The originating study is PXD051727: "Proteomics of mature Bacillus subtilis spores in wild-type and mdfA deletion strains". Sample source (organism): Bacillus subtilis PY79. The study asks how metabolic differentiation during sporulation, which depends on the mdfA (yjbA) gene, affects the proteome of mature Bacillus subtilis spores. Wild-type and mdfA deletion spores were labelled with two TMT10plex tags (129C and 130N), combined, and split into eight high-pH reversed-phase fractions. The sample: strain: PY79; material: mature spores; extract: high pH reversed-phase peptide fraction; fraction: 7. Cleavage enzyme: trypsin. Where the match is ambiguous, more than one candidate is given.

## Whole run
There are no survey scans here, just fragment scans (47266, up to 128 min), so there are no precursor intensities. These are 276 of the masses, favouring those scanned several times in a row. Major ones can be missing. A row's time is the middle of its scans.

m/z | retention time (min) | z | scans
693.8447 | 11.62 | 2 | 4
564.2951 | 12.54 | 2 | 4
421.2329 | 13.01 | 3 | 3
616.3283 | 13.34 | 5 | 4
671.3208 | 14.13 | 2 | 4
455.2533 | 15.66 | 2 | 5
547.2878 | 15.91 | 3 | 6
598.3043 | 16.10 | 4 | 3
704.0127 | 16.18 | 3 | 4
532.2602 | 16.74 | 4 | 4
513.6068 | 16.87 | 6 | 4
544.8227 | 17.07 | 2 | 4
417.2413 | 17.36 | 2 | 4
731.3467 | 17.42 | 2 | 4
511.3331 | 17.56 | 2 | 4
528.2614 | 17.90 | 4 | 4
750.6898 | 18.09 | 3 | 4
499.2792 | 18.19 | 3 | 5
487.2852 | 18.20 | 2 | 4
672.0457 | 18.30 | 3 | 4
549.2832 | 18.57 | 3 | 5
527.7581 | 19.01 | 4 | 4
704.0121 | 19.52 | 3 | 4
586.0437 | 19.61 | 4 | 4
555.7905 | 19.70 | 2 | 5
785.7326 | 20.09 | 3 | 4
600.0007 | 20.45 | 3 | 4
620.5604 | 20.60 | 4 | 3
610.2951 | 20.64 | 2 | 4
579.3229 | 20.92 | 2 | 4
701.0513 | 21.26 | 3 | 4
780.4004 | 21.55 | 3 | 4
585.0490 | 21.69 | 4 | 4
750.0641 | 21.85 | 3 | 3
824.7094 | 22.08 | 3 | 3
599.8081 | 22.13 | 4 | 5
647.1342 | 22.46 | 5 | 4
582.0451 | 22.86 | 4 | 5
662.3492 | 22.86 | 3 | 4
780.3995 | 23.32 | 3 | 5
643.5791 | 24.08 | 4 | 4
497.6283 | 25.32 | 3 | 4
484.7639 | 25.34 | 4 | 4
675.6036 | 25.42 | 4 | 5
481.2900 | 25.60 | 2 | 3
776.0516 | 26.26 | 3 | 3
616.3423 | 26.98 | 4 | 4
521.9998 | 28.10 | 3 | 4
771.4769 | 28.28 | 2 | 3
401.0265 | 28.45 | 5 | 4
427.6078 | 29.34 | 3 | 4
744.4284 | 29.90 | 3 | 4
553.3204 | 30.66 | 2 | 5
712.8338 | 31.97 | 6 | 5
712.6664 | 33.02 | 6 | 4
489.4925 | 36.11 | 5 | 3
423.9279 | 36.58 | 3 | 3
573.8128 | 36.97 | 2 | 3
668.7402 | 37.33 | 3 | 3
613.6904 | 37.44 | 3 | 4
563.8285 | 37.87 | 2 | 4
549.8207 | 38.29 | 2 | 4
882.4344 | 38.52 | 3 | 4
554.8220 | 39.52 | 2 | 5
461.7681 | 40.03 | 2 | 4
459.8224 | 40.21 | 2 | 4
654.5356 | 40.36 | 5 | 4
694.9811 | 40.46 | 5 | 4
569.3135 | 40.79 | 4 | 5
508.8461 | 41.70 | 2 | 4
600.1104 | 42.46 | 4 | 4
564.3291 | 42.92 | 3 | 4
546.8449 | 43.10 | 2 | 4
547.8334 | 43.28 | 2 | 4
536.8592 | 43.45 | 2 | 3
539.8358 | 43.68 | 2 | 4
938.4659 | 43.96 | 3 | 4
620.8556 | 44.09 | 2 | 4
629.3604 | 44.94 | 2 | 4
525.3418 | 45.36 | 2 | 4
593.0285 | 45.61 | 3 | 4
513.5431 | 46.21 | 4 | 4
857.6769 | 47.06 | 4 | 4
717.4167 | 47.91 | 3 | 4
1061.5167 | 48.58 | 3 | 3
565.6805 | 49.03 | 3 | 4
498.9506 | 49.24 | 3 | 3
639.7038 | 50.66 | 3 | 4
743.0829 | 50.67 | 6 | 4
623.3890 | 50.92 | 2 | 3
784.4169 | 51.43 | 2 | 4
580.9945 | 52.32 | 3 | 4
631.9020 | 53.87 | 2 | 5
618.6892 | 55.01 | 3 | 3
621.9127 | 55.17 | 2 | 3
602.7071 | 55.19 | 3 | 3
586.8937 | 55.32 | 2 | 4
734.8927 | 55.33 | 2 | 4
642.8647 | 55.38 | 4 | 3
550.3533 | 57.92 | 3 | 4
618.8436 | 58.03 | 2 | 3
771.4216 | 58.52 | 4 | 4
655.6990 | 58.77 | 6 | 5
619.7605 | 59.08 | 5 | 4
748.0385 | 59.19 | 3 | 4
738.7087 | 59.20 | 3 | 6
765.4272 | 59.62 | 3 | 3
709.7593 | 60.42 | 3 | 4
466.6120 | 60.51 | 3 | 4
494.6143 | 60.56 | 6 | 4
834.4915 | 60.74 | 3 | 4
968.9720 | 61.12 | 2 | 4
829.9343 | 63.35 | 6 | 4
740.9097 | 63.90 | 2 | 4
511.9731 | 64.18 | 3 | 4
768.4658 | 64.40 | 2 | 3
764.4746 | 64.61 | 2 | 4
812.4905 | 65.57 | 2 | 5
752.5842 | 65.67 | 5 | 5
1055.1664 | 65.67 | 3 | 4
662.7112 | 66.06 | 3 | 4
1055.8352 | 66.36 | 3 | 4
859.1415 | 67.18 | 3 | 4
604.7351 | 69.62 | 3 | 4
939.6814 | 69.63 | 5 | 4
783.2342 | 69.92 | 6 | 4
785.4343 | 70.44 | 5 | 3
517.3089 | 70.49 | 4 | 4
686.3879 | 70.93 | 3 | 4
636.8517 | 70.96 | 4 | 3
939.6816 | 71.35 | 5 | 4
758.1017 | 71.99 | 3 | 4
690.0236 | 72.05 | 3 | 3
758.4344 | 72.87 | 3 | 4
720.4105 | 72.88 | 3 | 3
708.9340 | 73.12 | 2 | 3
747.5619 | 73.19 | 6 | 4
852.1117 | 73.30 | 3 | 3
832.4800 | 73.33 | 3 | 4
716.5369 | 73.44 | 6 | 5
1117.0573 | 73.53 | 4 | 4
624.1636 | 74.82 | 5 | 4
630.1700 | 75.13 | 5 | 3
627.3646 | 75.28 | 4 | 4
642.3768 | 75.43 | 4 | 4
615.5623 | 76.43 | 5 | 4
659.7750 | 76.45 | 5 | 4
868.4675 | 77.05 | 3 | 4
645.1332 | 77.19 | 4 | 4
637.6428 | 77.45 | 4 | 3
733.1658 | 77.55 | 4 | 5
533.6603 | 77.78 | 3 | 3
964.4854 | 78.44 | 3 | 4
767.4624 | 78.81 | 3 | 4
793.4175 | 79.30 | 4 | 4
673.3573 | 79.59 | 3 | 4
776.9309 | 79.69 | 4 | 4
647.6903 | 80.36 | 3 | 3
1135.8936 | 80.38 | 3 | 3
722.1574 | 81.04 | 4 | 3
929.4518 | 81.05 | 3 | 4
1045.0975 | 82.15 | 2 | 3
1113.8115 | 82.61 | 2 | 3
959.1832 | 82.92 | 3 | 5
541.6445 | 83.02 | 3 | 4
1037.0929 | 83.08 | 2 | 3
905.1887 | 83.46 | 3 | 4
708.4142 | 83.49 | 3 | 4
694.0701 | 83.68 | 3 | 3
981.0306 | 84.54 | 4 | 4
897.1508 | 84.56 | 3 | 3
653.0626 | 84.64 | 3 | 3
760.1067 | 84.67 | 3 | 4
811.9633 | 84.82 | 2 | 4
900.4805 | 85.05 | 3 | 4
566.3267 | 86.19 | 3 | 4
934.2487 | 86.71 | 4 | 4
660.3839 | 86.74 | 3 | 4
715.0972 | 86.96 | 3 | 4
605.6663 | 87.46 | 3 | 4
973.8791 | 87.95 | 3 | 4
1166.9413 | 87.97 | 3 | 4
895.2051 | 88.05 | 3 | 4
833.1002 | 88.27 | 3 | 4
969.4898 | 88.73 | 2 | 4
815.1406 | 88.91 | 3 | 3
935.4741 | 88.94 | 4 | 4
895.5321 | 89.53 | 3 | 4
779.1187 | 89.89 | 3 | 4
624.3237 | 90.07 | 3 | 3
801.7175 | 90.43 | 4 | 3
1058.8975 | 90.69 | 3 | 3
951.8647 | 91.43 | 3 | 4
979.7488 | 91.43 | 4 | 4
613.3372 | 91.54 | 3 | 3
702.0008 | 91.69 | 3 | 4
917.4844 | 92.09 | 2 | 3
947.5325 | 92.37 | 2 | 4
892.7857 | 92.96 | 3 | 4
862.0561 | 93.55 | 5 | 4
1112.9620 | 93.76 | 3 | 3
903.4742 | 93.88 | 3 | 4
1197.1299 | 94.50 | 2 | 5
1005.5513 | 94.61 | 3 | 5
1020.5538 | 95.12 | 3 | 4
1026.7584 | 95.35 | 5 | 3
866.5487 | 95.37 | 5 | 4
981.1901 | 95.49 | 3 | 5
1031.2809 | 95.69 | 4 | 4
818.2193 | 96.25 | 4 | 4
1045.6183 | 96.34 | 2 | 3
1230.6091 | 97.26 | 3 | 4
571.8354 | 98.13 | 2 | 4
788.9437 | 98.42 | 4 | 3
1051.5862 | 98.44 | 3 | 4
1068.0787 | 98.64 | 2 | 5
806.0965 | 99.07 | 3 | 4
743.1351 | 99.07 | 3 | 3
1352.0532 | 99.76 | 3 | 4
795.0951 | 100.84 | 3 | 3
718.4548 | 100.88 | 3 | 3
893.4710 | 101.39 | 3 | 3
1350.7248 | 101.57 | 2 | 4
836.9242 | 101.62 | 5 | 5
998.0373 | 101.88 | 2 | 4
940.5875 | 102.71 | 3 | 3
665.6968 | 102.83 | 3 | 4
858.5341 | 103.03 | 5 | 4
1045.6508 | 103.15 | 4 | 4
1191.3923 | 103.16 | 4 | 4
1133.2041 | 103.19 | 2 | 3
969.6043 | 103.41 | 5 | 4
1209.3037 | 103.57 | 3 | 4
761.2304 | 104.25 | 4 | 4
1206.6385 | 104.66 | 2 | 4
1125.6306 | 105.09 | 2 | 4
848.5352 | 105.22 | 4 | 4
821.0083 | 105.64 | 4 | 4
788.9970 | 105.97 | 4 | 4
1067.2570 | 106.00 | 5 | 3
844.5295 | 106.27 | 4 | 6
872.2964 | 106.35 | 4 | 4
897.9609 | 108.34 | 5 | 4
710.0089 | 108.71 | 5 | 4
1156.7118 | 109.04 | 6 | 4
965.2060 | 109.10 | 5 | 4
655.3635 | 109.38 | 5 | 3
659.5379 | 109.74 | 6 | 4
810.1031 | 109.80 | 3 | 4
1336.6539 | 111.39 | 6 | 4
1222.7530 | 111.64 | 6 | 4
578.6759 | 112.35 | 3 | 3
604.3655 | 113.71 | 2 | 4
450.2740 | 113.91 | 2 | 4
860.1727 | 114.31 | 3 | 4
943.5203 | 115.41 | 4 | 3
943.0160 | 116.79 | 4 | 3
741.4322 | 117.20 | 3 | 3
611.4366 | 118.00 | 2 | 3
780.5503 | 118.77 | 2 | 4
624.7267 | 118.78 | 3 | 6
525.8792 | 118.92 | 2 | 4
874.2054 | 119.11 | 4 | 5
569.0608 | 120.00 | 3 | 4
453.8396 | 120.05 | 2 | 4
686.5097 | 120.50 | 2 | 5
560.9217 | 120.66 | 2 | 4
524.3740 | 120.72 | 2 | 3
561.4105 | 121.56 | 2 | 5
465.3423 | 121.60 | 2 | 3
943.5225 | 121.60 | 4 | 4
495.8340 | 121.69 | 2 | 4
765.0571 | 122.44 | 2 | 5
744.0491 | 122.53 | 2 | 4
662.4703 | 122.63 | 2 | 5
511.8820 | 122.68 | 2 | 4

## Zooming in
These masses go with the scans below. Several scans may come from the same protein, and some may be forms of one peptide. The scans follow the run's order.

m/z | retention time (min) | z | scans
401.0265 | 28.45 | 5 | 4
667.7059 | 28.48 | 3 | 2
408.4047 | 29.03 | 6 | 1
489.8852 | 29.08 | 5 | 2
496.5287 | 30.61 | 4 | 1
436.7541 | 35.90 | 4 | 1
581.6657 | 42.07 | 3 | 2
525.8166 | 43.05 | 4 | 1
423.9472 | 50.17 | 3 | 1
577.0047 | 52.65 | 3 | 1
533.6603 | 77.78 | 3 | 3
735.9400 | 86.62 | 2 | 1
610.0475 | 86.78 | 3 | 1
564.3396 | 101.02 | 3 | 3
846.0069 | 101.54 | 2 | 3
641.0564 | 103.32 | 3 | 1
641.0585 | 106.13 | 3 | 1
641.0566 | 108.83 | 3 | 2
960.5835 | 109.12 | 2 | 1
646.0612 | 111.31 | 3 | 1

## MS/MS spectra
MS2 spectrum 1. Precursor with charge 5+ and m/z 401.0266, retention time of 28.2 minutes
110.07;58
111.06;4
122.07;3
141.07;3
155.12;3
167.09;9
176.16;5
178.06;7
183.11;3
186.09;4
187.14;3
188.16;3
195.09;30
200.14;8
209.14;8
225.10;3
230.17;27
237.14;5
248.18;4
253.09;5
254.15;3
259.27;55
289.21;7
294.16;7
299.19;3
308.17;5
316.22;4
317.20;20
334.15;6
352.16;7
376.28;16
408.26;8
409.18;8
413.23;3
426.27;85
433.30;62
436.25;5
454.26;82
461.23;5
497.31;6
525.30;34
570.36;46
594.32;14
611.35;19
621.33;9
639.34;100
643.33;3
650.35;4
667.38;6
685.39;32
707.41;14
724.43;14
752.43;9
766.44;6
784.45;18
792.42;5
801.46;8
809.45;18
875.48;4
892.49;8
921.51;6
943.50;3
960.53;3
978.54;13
Peptide matches:
1. (+229.16)-SHANIGTIGHVDHGK(+229.16)	0.99
Marked peaks:
110.07 Imm-H
167.09 internal-GH-CO
186.09 internal-AN
195.09 internal-GH
209.14 internal-HV-CO
225.10 internal-DH-CO
230.17 intact tag
237.14 internal-HV
253.09 internal-DH
254.15 b3-H2O++
289.21 a1
294.16 internal-GHV
308.17 internal-IGH
317.20 b1
352.16 internal-HVD
376.28 y1
409.18 internal-GHVD
426.27 a2
433.30 y2
436.25 b2-H2O
454.26 b2
497.31 a3
525.30 b3
570.36 y3
611.35 a4
621.33 b4-H2O
639.34 b4
667.38 y4-H2O
685.39 y4
724.43 a5
752.43 b5
766.44 y5-H2O
784.45 y5
792.42 b6-NH3
809.45 b6
892.49 b7-H2O
921.51 y6
960.53 y7-H2O
978.54 y7

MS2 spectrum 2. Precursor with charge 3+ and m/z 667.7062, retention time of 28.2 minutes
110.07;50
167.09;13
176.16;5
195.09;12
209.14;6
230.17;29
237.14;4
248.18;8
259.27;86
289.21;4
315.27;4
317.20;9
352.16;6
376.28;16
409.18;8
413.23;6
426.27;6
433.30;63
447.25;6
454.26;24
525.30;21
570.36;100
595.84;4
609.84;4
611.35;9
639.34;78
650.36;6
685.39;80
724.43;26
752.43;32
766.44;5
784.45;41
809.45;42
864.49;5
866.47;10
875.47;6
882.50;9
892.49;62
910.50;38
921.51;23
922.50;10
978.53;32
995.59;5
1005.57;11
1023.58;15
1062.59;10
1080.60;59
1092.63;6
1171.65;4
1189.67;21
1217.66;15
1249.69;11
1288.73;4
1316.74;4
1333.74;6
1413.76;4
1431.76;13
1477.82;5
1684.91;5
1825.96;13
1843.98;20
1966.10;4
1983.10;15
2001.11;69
The same neutral mass as scan 1, in a different charge state and at about the same time. The peaks in common include scan 1's b6, y1, y2, y3, y4, y5, y6 and y7.
Peptide matches:
1. (+229.16)-SHANIGTIGHVDHGK(+229.16)	0.99
Marked peaks:
110.07 Imm-H
167.09 internal-GH-CO
195.09 internal-GH
209.14 internal-HV-CO
230.17 intact tag
237.14 internal-HV
289.21 a1
317.20 b1
352.16 internal-HVD
376.28 y1
409.18 internal-GHVD
426.27 a2
433.30 y2
454.26 b2
525.30 b3
570.36 y3
611.35 a4
639.34 b4
650.36 b11-NH3++
685.39 y4
724.43 a5
752.43 b5
766.44 y5-H2O
784.45 y5
809.45 b6
882.50 a7
892.49 b7-H2O
910.50 b7
921.51 y6
978.53 y7
995.59 a8
1005.57 b8-H2O
1023.58 b8
1062.59 b9-H2O
1080.60 b9
1189.67 a10
1217.66 b10
1249.69 y10
1288.73 a11
1316.74 b11
1413.76 b12-H2O
1431.76 b12
1684.91 y14
2001.11 prec

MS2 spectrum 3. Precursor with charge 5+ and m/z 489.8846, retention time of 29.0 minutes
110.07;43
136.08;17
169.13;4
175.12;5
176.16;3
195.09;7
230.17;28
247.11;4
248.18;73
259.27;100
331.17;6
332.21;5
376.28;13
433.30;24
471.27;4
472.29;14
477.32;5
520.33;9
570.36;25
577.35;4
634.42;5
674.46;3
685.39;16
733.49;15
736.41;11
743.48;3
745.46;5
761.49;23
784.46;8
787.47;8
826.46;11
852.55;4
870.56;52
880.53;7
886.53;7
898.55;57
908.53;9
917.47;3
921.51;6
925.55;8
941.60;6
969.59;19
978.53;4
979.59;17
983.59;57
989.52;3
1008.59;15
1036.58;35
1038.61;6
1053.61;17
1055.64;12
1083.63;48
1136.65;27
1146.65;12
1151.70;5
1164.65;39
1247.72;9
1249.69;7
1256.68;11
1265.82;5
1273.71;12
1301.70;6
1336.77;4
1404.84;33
Relative to scan 2, the neutral mass is about 444.29 Da heavier. Shared peaks include scan 2's y1, y2, y3, y4, y5, y6 and y10. Moved by the same mass: scan 2's b1 to 761.49 (b3 here), b2 to 898.55 (b4 here), b3 to 969.59 (b5 here), b4 to 1083.63 (b6 here).
Peptide matches:
1. (+229.16)-SK(+229.16)SHANIGTIGHVDHGK(+229.16)	0.99
Marked peaks:
110.07 Imm-H
230.17 intact tag
376.28 y1
433.30 y2
570.36 y3
674.46 b2
685.39 y4
743.48 b3-H2O
761.49 b3
784.46 y5
870.56 a4
898.55 b4
921.51 y6
941.60 a5
969.59 b5
1055.64 a6
1083.63 b6
1249.69 y10
1336.77 b9-H2O

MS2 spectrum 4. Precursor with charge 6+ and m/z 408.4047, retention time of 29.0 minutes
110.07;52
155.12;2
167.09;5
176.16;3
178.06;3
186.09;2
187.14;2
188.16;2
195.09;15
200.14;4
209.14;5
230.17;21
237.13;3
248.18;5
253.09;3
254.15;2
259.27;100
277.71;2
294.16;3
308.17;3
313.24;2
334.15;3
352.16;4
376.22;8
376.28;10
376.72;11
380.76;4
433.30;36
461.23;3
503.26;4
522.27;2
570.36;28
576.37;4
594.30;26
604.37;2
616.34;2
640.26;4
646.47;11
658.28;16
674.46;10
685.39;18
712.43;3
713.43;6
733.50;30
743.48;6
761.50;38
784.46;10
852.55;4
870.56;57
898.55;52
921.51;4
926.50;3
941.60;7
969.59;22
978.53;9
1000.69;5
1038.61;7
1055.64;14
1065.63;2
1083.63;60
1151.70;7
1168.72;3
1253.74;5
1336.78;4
The same neutral mass as scan 3, in a different charge state and at about the same time. Shared peaks include that scan's b5, b6, y1, y2, y3, y4, y5 and y6.
Peptide matches:
1. (+229.16)-SK(+229.16)SHANIGTIGHVDHGK(+229.16)	0.99
Marked peaks:
110.07 Imm-H
167.09 internal-GH-CO
186.09 internal-AN
195.09 internal-GH
209.14 internal-HV-CO
230.17 intact tag
237.13 internal-HV
253.09 internal-DH
294.16 internal-GHV
308.17 internal-IGH
352.16 internal-HVD
376.28 y1
433.30 y2
570.36 y3
616.34 y10-H2O++
646.47 a2
674.46 b2
685.39 y4
733.50 a3
743.48 b3-H2O
761.50 b3
784.46 y5
870.56 a4
898.55 b4
921.51 y6
941.60 a5
969.59 b5
978.53 y7
1055.64 a6
1065.63 b6-H2O
1083.63 b6
1253.74 b8
1336.78 b9-H2O

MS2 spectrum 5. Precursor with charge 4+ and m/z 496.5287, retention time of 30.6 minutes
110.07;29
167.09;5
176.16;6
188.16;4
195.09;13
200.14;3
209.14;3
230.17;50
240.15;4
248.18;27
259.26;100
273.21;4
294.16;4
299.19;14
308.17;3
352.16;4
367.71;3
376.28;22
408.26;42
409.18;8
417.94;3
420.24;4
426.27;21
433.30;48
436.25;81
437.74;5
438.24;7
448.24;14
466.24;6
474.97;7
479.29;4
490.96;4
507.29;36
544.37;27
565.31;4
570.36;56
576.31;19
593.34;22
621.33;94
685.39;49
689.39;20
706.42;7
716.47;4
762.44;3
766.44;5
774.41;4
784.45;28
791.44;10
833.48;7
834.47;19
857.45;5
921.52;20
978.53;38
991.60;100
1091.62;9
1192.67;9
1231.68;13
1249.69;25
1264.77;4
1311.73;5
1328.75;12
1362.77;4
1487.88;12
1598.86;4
Against scan 1, the neutral mass is about 18.01 Da lighter. The peaks in common include that scan's y1, y2, y3, y4, y5, y6 and y7. Moved by the same mass: that scan's b1 to 299.19, b2 to 436.25, b3 to 507.29, b4 to 621.33, b6 to 791.44.
Peptide matches:
1. (+229.16)-S(-18.01)HANIGTIGHVDHGK(+229.16)	0.90
Marked peaks:
110.07 Imm-H
167.09 internal-GH-CO
195.09 internal-GH
230.17 intact tag
294.16 internal-GHV
299.19 b1
308.17 internal-IGH
352.16 internal-HVD
367.71 b5++
376.28 y1
408.26 a2
409.18 internal-GHVD
433.30 y2
436.25 b2
437.74 b7-H2O++
479.29 a3
507.29 b3
570.36 y3
593.34 a4
621.33 b4
685.39 y4
766.44 y5-H2O
774.41 b6-NH3
784.45 y5
791.44 b6
921.52 y6
978.53 y7
1091.62 y8
1192.67 y9
1231.68 y10-H2O
1249.69 y10
1362.77 y11

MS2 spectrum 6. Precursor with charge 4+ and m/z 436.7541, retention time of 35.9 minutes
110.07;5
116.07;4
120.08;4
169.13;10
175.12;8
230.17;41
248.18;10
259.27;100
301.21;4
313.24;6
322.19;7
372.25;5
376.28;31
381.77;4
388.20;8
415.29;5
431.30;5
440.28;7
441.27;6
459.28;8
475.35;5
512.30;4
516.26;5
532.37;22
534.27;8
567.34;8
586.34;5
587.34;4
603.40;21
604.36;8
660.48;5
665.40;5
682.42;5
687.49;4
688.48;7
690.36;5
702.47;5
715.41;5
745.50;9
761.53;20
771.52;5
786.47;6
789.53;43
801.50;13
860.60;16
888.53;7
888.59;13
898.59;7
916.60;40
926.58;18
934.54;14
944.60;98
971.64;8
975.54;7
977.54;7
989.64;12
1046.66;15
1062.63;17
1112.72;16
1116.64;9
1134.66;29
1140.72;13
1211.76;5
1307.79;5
Peptide matches:
1. (+229.16)-K(+229.16)TTVTGVEM(+15.99)FR as its M+1 isotope	0.99
Marked peaks:
120.08 Imm-F
175.12 y1
230.17 intact tag
322.19 y2
534.27 y4-CH4SO
660.48 a2
688.48 b2
690.36 y6-CH4SO
761.53 a3
771.52 b3-H2O
789.53 b3
860.60 a4
888.59 b4
971.64 b5-H2O
989.64 b5
1046.66 b6

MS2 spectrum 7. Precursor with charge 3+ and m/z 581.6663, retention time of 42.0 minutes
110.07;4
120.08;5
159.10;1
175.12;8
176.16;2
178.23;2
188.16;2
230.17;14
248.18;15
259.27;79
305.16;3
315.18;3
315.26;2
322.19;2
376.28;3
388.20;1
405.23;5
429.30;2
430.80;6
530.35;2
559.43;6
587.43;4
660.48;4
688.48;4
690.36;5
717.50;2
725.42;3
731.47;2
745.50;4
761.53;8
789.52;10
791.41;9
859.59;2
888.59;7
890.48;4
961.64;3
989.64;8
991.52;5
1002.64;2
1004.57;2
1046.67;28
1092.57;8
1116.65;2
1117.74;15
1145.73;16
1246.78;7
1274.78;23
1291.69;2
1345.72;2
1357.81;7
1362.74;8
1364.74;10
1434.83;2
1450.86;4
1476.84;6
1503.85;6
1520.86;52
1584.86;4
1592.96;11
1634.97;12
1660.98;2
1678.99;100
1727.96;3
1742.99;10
Peptide matches:
1. (+229.16)-K(+229.16)TTVTGVEM(+15.99)FR	0.99
Marked peaks:
120.08 Imm-F
175.12 y1
230.17 intact tag
305.16 y2-NH3
322.19 y2
405.23 y3-CH4SO
559.43 a1
587.43 b1
660.48 a2
688.48 b2
690.36 y6-CH4SO
761.53 a3
789.52 b3
791.41 y7-CH4SO
888.59 b4
890.48 y8-CH4SO
961.64 a5
989.64 b5
991.52 y9-CH4SO
1046.67 b6
1092.57 y10-CH4SO
1117.74 a7
1145.73 b7
1246.78 a8
1274.78 b8
1357.81 b9-CH4SO
1742.99 prec

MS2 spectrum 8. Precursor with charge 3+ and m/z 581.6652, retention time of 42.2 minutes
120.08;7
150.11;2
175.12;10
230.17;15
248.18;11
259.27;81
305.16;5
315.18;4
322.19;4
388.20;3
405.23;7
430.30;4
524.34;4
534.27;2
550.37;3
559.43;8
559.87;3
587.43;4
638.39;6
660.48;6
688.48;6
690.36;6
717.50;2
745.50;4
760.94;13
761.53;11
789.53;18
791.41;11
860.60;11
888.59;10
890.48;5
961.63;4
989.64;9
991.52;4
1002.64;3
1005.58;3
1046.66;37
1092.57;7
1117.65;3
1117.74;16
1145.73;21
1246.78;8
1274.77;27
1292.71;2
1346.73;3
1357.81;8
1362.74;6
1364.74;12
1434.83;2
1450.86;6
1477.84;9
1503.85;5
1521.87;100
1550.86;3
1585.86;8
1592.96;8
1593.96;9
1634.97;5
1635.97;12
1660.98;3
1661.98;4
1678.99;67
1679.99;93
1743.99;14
Same precursor as scan 7 and at about the same time. The peaks in common include scan 7's b3, b4, b5, b6, b7, b8, y1 and y2.
Peptide matches:
1. (+229.16)-K(+229.16)TTVTGVEM(+15.99)FR	0.99
Marked peaks:
120.08 Imm-F
175.12 y1
230.17 intact tag
305.16 y2-NH3
322.19 y2
405.23 y3-CH4SO
534.27 y4-CH4SO
559.43 a1
587.43 b1
660.48 a2
688.48 b2
690.36 y6-CH4SO
761.53 a3
789.53 b3
791.41 y7-CH4SO
860.60 a4
888.59 b4
890.48 y8-CH4SO
989.64 b5
991.52 y9-CH4SO
1046.66 b6
1092.57 y10-CH4SO
1117.74 a7
1145.73 b7
1246.78 a8
1274.77 b8
1357.81 b9-CH4SO
1550.86 b10-H2O

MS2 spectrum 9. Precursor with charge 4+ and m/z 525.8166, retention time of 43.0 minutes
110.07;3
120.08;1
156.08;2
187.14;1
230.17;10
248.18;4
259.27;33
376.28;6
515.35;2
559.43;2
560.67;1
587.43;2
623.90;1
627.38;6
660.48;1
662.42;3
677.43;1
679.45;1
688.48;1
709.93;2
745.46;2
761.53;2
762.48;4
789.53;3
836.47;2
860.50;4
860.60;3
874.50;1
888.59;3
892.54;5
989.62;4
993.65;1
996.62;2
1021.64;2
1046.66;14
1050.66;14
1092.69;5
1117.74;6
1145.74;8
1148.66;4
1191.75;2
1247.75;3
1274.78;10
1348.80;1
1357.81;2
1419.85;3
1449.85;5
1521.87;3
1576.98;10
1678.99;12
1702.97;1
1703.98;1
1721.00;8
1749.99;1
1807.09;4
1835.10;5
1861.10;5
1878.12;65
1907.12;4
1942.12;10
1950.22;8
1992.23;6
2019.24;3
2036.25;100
Against scan 7, this peptide measures about 357.26 Da heavier. The peaks in common include that scan's b1, b2, b3, b4, b6, b7 and b8. Moved by the same mass: scan 7's y2 to 679.45 (y3 here).
Peptide matches:
1. (+229.16)-K(+229.16)TTVTGVEM(+15.99)FRK(+229.16)	0.90
Marked peaks:
120.08 Imm-F
230.17 intact tag
376.28 y1
515.35 y2-NH3
559.43 a1
587.43 b1
660.48 a2
662.42 y3-NH3
679.45 y3
688.48 b2
761.53 a3
762.48 y4-CH4SO
789.53 b3
860.60 a4
888.59 b4
1046.66 b6
1117.74 a7
1145.74 b7
1148.66 y8-CH4SO
1274.78 b8
1357.81 b9-CH4SO

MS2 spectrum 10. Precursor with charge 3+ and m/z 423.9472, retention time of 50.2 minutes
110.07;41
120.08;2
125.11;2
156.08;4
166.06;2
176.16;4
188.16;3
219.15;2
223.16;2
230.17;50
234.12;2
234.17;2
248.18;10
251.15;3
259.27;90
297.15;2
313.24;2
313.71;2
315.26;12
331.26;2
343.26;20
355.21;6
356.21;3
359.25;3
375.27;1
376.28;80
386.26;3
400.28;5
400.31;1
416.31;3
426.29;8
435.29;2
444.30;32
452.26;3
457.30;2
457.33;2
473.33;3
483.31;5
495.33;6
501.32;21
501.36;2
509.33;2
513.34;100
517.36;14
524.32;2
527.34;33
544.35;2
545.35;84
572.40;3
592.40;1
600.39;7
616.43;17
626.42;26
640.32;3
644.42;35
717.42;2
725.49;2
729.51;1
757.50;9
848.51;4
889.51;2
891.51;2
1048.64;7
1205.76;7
Peptide matches:
1. (+229.16)-ITTVLHK(+229.16)	0.99
Marked peaks:
110.07 Imm-H
223.16 internal-LH-CO
230.17 intact tag
251.15 internal-LH
313.71 y3++
315.26 a1
343.26 b1
359.25 y1-NH3
376.28 y1
416.31 a2
426.29 b2-H2O
444.30 b2
495.33 y2-H2O
513.34 y2
517.36 a3
527.34 b3-H2O
545.35 b3
616.43 a4
626.42 y3
644.42 b4
725.49 y4
729.51 a5
757.50 b5

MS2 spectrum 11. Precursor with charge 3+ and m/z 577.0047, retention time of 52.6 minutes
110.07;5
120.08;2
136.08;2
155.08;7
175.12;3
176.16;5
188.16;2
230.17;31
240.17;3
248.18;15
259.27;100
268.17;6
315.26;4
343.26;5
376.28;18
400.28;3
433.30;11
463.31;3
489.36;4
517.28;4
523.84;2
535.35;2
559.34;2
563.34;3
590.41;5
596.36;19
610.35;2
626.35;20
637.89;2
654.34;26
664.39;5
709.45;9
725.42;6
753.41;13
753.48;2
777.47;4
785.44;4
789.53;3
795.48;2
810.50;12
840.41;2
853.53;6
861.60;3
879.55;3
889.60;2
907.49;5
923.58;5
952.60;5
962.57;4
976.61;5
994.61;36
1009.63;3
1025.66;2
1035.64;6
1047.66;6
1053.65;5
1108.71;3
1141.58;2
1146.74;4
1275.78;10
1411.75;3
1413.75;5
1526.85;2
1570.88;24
Peptide matches:
1. (+229.16)-K(+229.16)TTVTGVEMFR as its M+2 isotope	0.35
Marked peaks:
120.08 Imm-F
175.12 y1
230.17 intact tag
523.84 b6++
637.89 b8++
789.53 b3

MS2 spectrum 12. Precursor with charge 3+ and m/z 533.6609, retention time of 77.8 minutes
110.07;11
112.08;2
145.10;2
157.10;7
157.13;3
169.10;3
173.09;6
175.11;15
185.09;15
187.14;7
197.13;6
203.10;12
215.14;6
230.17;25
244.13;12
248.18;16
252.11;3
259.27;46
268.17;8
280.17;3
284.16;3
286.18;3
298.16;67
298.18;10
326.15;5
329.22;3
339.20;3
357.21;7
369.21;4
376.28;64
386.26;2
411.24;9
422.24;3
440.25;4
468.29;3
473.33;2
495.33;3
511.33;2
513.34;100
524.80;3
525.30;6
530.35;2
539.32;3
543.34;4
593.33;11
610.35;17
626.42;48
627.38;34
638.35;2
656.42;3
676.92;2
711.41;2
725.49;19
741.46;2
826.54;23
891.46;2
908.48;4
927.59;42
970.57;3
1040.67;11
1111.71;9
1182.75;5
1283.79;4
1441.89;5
Relative to scan 10, the neutral mass is about 329.14 Da heavier. The peaks in common include scan 10's y1, y2, y3 and y4.
Peptide matches:
1. TTLTAAITTVLHK(+229.16)	0.99
Marked peaks:
110.07 Imm-H
145.10 internal-TA-CO
173.09 internal-TA
175.11 a2
185.09 b2-H2O
187.14 internal-TL-CO
197.13 internal-TL-H2O
203.10 b2
215.14 internal-TL
230.17 intact tag
244.13 internal-TAA
268.17 internal-LTA-H2O
286.18 internal-LTA
298.18 b3-H2O
357.21 internal-LTAA
376.28 y1
495.33 y2-H2O
513.34 y2
626.42 y3
725.49 y4
826.54 y5
927.59 y6
1040.67 y7
1111.71 y8
1182.75 y9
1283.79 y10

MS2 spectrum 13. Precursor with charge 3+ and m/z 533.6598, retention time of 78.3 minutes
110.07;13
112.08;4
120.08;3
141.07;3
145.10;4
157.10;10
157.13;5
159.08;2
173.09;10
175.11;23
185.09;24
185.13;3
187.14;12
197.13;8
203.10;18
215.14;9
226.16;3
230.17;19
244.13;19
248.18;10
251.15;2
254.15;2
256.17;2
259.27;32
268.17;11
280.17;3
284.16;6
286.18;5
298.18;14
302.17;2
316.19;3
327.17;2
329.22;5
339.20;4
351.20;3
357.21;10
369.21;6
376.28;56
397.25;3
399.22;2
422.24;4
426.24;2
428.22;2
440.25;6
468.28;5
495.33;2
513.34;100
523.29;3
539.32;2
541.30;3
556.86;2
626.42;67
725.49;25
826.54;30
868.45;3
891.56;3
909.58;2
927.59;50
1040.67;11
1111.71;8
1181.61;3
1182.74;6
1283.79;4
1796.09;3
Same precursor as scan 12. The peaks in common include scan 12's y3, y4, y5, y6, y7, y8, y9 and y10.
Peptide matches:
1. TTLTAAITTVLHK(+229.16)	0.99
Marked peaks:
110.07 Imm-H
145.10 internal-TA-CO
157.13 internal-AI-CO
173.09 internal-TA
175.11 a2
185.09 b2-H2O
185.13 internal-AI
187.14 internal-TL-CO
197.13 internal-TL-H2O
203.10 b2
215.14 internal-TL
230.17 intact tag
244.13 internal-TAA
251.15 internal-LH
256.17 internal-AAI
268.17 internal-LTA-H2O
284.16 internal-TTV-H2O
286.18 internal-LTA
298.18 b3-H2O
302.17 internal-TTV
316.19 b3
357.21 internal-LTAA
376.28 y1
399.22 b4-H2O
495.33 y2-H2O
513.34 y2
541.30 b6-H2O
626.42 y3
725.49 y4
826.54 y5
909.58 y6-H2O
927.59 y6
1040.67 y7
1111.71 y8
1182.74 y9
1283.79 y10

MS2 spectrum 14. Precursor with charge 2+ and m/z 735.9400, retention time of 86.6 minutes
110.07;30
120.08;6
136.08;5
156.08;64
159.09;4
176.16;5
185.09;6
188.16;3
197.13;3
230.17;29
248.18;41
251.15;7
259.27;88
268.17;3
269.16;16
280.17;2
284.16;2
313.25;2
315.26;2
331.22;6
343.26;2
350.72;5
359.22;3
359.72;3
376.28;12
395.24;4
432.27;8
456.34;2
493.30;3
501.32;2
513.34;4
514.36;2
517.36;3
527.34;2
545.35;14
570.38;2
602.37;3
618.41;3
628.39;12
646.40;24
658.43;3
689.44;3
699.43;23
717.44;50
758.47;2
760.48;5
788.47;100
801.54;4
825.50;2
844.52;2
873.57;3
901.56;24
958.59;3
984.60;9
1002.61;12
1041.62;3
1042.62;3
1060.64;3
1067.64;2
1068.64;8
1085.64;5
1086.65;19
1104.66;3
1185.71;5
Peptide matches:
1. (+229.16)-TTLTAAITTVLH	0.99
Marked peaks:
110.07 Imm-H
156.08 y1
230.17 intact tag
251.15 y2-H2O
269.16 y2
331.22 b1
432.27 b2
517.36 a3
527.34 b3-H2O
545.35 b3
618.41 a4
628.39 b4-H2O
646.40 b4
689.44 a5
699.43 b5-H2O
717.44 b5
760.48 a6
788.47 b6
873.57 a7
901.56 b7
984.60 b8-H2O
1002.61 b8
1085.64 b9-H2O

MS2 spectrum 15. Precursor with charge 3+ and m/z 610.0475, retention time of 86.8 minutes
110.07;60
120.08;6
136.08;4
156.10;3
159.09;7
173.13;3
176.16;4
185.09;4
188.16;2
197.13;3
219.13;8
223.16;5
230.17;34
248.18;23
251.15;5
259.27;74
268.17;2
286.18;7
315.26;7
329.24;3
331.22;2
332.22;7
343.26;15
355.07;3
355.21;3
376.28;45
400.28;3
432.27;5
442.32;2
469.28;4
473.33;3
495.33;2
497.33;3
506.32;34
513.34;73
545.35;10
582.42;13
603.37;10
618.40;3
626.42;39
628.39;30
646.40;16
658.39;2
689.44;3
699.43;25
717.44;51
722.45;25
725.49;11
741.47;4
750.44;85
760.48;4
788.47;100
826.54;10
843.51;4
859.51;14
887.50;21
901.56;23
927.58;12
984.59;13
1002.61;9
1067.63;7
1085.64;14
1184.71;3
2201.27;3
Relative to scan 12, the neutral mass is about 229.16 Da heavier. Recurring here: scan 12's y1, y2, y3, y4, y5 and y6. Moved by the same mass: that scan's b2 to 432.27.
Peptide matches:
1. (+229.16)-TTLTAAITTVLHK(+229.16)	0.99
Marked peaks:
110.07 Imm-H
223.16 internal-LH-CO
230.17 intact tag
251.15 internal-LH
268.17 internal-LTA-H2O
286.18 internal-LTA
331.22 b1
376.28 y1
432.27 b2
495.33 y2-H2O
513.34 y2
545.35 b3
618.40 a4
626.42 y3
628.39 b4-H2O
646.40 b4
689.44 a5
699.43 b5-H2O
717.44 b5
725.49 y4
760.48 a6
788.47 b6
826.54 y5
901.56 b7
927.58 y6
984.59 b8-H2O
1002.61 b8
1085.64 b9-H2O
1184.71 b10-H2O

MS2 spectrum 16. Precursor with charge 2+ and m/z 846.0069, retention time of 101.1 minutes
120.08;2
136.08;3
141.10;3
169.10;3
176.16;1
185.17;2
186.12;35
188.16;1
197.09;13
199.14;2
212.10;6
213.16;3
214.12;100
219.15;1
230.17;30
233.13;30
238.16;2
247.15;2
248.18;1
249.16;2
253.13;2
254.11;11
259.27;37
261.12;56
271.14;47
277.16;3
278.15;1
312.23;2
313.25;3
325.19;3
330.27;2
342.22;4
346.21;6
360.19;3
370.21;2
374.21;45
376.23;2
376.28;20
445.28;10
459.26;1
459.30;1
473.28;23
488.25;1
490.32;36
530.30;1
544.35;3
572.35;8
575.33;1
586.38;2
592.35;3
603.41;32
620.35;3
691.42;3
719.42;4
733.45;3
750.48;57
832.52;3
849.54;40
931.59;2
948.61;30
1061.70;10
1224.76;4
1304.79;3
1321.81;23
Peptide matches:
1. NVGVPYIVVFLNK(+229.16)	0.99
Marked peaks:
120.08 Imm-F
136.08 Imm-Y
185.17 internal-IV-CO
186.12 a2
197.09 b2-NH3
199.14 internal-VV
213.16 internal-IV
214.12 b2
219.15 internal-VF-CO
230.17 intact tag
233.13 internal-PY-CO
247.15 internal-VF
249.16 internal-YI-CO
253.13 b3-H2O
254.11 b3-NH3
261.12 internal-PY
271.14 b3
277.16 internal-YI
312.23 internal-IVV
342.22 a4
346.21 internal-VVF
360.19 internal-VPY
370.21 b4
374.21 internal-PYI
376.23 internal-YIV
376.28 y1
459.30 internal-IVVF
473.28 internal-VPYI
490.32 y2
572.35 internal-PYIVV
586.38 y3-NH3
603.41 y3
719.42 internal-PYIVVF
733.45 y4-NH3
750.48 y4
832.52 y5-NH3
849.54 y5
931.59 y6-NH3
948.61 y6
1061.70 y7
1224.76 y8
1304.79 y9-NH3
1321.81 y9

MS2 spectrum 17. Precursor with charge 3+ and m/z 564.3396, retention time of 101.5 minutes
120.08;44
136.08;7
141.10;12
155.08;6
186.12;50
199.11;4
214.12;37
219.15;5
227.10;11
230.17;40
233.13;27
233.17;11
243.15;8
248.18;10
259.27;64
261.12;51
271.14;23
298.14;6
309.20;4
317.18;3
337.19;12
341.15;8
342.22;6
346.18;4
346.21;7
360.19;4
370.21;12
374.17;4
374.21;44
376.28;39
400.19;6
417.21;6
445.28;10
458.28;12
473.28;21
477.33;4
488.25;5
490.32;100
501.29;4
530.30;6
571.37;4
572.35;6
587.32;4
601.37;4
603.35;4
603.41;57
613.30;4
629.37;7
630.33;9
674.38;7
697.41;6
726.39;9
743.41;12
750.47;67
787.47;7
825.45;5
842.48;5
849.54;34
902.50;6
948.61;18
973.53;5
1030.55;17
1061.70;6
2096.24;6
The same neutral mass as scan 16, at another charge and at about the same time. Recurring here: that scan's b4, y1, y2, y3, y4, y5, y6 and y7.
Peptide matches:
1. NVGVPYIVVFLNK(+229.16)	0.99
Marked peaks:
120.08 Imm-F
136.08 Imm-Y
186.12 a2
214.12 b2
230.17 intact tag
233.13 internal-PY-CO
261.12 internal-PY
271.14 b3
342.22 a4
346.21 internal-VVF
360.19 internal-VPY
370.21 b4
374.21 internal-PYI
376.28 y1
417.21 internal-GVPY
473.28 internal-VPYI
490.32 y2
572.35 internal-PYIVV
603.41 y3
613.30 b6-NH3
630.33 b6
726.39 b7-NH3
743.41 b7
750.47 y4
825.45 b8-NH3
842.48 b8
849.54 y5
948.61 y6
1061.70 y7

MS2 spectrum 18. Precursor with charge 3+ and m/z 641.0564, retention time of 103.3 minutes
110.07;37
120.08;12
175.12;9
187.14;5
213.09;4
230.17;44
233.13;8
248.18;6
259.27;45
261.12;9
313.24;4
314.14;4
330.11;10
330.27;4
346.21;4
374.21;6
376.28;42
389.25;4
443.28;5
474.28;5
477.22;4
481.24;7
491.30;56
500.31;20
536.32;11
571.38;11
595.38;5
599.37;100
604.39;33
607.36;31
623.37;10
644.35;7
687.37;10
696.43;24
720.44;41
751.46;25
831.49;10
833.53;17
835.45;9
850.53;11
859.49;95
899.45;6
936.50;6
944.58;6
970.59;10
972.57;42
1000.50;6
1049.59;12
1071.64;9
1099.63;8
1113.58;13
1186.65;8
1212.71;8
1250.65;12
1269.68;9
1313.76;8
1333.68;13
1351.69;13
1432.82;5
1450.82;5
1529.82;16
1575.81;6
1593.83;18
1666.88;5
Peptide matches:
1. (+229.16)-NVGVPYIVVFLN(+0.98)K(+229.16)	0.99
Marked peaks:
120.08 Imm-F
230.17 intact tag
233.13 internal-PY-CO
261.12 internal-PY
346.21 internal-VVF
374.21 internal-PYI
376.28 y1
443.28 b2
474.28 y2-NH3
491.30 y2
500.31 b3
571.38 a4
599.37 b4
604.39 y3
696.43 b5
751.46 y4
831.49 a6
850.53 y5
859.49 b6
944.58 a7
972.57 b7
1071.64 b8

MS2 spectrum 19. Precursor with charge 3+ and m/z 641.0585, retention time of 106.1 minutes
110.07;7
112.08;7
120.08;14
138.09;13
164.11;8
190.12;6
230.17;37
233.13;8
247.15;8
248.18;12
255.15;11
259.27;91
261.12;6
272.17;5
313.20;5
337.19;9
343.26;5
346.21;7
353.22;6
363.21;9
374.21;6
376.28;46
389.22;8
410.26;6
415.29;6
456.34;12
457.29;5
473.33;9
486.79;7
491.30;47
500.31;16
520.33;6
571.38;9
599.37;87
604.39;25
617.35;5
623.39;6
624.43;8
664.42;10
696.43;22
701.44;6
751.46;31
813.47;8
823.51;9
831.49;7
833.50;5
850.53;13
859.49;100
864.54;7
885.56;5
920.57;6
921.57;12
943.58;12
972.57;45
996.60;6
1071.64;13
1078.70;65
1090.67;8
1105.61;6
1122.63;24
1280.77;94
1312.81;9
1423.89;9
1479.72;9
Same precursor as scan 18, but 3 min later. The peaks in common include that scan's b6, b7, b8, y1, y2, y3, y4 and y5.
Peptide matches:
1. (+229.16)-NVGVPYIVVFLN(+0.98)K(+229.16)	0.99
Marked peaks:
120.08 Imm-F
230.17 intact tag
233.13 internal-PY-CO
247.15 internal-VF
261.12 internal-PY
346.21 internal-VVF
353.22 internal-VGVP
374.21 internal-PYI
376.28 y1
415.29 a2
491.30 y2
500.31 b3
571.38 a4
599.37 b4
604.39 y3
696.43 b5
751.46 y4
831.49 a6
833.50 y5-NH3
850.53 y5
859.49 b6
972.57 b7
1071.64 b8

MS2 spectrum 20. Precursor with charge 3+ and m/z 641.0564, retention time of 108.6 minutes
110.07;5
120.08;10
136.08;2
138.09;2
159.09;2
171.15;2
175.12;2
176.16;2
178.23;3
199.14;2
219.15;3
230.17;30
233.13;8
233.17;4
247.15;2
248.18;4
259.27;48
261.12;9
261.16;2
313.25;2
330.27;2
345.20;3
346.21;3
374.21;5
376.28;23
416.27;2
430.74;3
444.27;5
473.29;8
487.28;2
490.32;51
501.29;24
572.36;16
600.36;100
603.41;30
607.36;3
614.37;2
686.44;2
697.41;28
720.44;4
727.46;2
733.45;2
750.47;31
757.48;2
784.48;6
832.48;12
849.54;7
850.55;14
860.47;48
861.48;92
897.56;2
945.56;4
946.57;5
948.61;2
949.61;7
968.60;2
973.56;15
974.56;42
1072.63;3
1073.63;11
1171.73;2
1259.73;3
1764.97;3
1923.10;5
Relative to scan 16, this peptide measures about 230.15 Da heavier. Shared peaks include scan 16's y1, y2, y3, y4, y5 and y6. Moved by the same mass: that scan's b2 to 444.27, b3 to 501.29, b4 to 600.36.
Peptide matches:
1. (+229.16)-N(+0.98)VGVPYIVVFLNK(+229.16)	0.99
Marked peaks:
120.08 Imm-F
136.08 Imm-Y
171.15 internal-VV-CO
199.14 internal-VV
219.15 internal-VF-CO
230.17 intact tag
233.13 internal-PY-CO
233.17 internal-FL-CO
247.15 internal-VF
261.12 internal-PY
261.16 internal-FL
345.20 b1
346.21 internal-VVF
374.21 internal-PYI
376.28 y1
416.27 a2
444.27 b2
473.29 a3
490.32 y2
501.29 b3
572.36 a4
600.36 b4
603.41 y3
697.41 b5
733.45 y4-NH3
750.47 y4
832.48 a6
849.54 y5
860.47 b6
945.56 a7
948.61 y6
973.56 b7
1072.63 b8

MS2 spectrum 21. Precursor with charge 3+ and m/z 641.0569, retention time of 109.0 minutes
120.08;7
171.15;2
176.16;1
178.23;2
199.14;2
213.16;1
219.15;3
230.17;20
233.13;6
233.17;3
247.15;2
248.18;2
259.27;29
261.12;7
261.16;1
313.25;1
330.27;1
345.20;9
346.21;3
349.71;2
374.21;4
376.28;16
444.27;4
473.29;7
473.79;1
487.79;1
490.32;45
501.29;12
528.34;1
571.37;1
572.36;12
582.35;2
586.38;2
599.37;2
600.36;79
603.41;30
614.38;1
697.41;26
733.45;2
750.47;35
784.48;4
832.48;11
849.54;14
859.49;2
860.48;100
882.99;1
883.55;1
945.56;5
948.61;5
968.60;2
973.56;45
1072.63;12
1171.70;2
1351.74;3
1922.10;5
The same precursor as scan 20 and at about the same time. Shared peaks include scan 20's b7, b8, y1, y2, y3, y4, y5 and y6.
Peptide matches:
1. (+229.16)-N(+0.98)VGVPYIVVFLNK(+229.16)	0.99
Marked peaks:
120.08 Imm-F
171.15 internal-VV-CO
199.14 internal-VV
213.16 internal-IV
219.15 internal-VF-CO
230.17 intact tag
233.13 internal-PY-CO
233.17 internal-FL-CO
247.15 internal-VF
261.12 internal-PY
261.16 internal-FL
345.20 b1
346.21 internal-VVF
374.21 internal-PYI
376.28 y1
444.27 b2
473.29 a3
490.32 y2
501.29 b3
572.36 a4
582.35 b4-H2O
586.38 y3-NH3
600.36 b4
603.41 y3
697.41 b5
733.45 y4-NH3
750.47 y4
832.48 a6
849.54 y5
860.48 b6
945.56 a7
948.61 y6
973.56 b7
1072.63 b8
1171.70 b9

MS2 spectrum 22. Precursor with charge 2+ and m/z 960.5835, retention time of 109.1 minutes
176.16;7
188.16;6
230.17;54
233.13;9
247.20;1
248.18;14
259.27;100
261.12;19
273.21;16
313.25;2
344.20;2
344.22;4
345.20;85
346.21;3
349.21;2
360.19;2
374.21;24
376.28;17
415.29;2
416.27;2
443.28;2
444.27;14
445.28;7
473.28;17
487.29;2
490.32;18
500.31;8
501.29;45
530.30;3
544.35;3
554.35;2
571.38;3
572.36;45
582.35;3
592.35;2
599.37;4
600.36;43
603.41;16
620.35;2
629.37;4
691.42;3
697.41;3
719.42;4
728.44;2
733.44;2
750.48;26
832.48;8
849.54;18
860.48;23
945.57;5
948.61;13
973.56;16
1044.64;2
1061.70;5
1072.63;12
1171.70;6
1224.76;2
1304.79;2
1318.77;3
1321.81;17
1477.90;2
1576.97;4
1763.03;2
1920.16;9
Against scan 16, this peptide measures about 229.15 Da heavier. The peaks in common include scan 16's y2, y3, y4, y5, y6, y7, y8 and y9. Shifted by that mass: that scan's b2 to 443.28, b3 to 500.31, b4 to 599.37.
Peptide matches:
1. (+229.16)-NVGVPYIVVFLNK(+229.16)	0.90
Marked peaks:
230.17 intact tag
344.22 b1
346.21 internal-VVF
360.19 internal-VPY
374.21 internal-PYI
376.28 y1
415.29 a2
443.28 b2
473.28 internal-VPYI
490.32 y2
500.31 b3
571.38 a4
582.35 b4-NH3
599.37 b4
603.41 y3
719.42 internal-PYIVVF
733.44 y4-NH3
750.48 y4
849.54 y5
948.61 y6
1061.70 y7
1224.76 y8
1304.79 y9-NH3
1321.81 y9
1477.90 y11
1576.97 y12

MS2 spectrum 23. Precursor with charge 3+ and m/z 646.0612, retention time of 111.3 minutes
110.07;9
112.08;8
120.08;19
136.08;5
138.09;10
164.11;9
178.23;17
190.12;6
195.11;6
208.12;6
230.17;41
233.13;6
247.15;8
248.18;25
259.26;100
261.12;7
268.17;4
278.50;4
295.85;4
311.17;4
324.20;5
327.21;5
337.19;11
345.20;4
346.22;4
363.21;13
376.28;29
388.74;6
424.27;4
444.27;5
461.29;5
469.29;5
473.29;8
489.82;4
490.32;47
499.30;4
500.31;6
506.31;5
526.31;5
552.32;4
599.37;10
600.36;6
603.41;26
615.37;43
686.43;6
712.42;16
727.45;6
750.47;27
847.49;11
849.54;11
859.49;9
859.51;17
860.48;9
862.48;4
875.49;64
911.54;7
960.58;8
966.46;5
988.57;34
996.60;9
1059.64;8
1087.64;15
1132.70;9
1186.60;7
Peptide matches:
1. (+229.16)-NVGVP(+15.99)YIVVFLNK(+229.16)	0.50
Marked peaks:
120.08 Imm-F
136.08 Imm-Y
230.17 intact tag
346.22 internal-VVF
376.28 y1
473.29 y2-NH3
490.32 y2
500.31 b3
599.37 b4
603.41 y3
712.42 b5
750.47 y4
847.49 a6
849.54 y5
875.49 b6
960.58 a7
988.57 b7
1059.64 a8
1087.64 b8

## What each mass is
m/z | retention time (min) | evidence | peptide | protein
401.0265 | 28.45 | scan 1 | (+229.16)-SHANIGTIGHVDHGK(+229.16) | tuf
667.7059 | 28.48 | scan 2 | (+229.16)-SHANIGTIGHVDHGK(+229.16) | tuf
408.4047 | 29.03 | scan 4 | (+229.16)-SK(+229.16)SHANIGTIGHVDHGK(+229.16) | tuf
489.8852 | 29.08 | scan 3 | (+229.16)-SK(+229.16)SHANIGTIGHVDHGK(+229.16) | tuf
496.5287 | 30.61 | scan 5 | (+229.16)-S(-18.01)HANIGTIGHVDHGK(+229.16) | tuf
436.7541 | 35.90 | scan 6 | (+229.16)-K(+229.16)TTVTGVEM(+15.99)FR as its M+1 isotope | tuf
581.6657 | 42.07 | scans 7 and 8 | (+229.16)-K(+229.16)TTVTGVEM(+15.99)FR | tuf
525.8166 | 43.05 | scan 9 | (+229.16)-K(+229.16)TTVTGVEM(+15.99)FRK(+229.16) | tuf
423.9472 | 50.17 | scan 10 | (+229.16)-ITTVLHK(+229.16) | tuf
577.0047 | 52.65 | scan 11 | (+229.16)-K(+229.16)TTVTGVEMFR as its M+2 isotope (only a guess) | tuf, if the peptide is right
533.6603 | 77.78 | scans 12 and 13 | TTLTAAITTVLHK(+229.16) | tuf
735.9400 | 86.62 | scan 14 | (+229.16)-TTLTAAITTVLH | tuf
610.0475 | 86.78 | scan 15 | (+229.16)-TTLTAAITTVLHK(+229.16) | tuf
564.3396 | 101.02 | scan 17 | NVGVPYIVVFLNK(+229.16) | tuf
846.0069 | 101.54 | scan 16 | NVGVPYIVVFLNK(+229.16) | tuf
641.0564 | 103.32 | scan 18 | (+229.16)-NVGVPYIVVFLN(+0.98)K(+229.16) | tuf
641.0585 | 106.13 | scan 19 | (+229.16)-NVGVPYIVVFLN(+0.98)K(+229.16) | tuf
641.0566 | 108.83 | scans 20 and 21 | (+229.16)-N(+0.98)VGVPYIVVFLNK(+229.16) | tuf
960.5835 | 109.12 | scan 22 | (+229.16)-NVGVPYIVVFLNK(+229.16) | tuf
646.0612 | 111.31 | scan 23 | (+229.16)-NVGVP(+15.99)YIVVFLNK(+229.16) (only a guess) | tuf, if the peptide is right

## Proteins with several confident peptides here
- Scans 1, 2, 3, 4, 5, 6, 7, 8, 9, 10, 12, 13, 14, 15, 16, 17, 18, 19, 20, 21 and 22: 8 peptides of Elongation factor Tu (tuf, P33166). These scans cover residues 9-38, 126-138 and 255-266 of its 396 residues. Scans 11 and 23 may belong here too.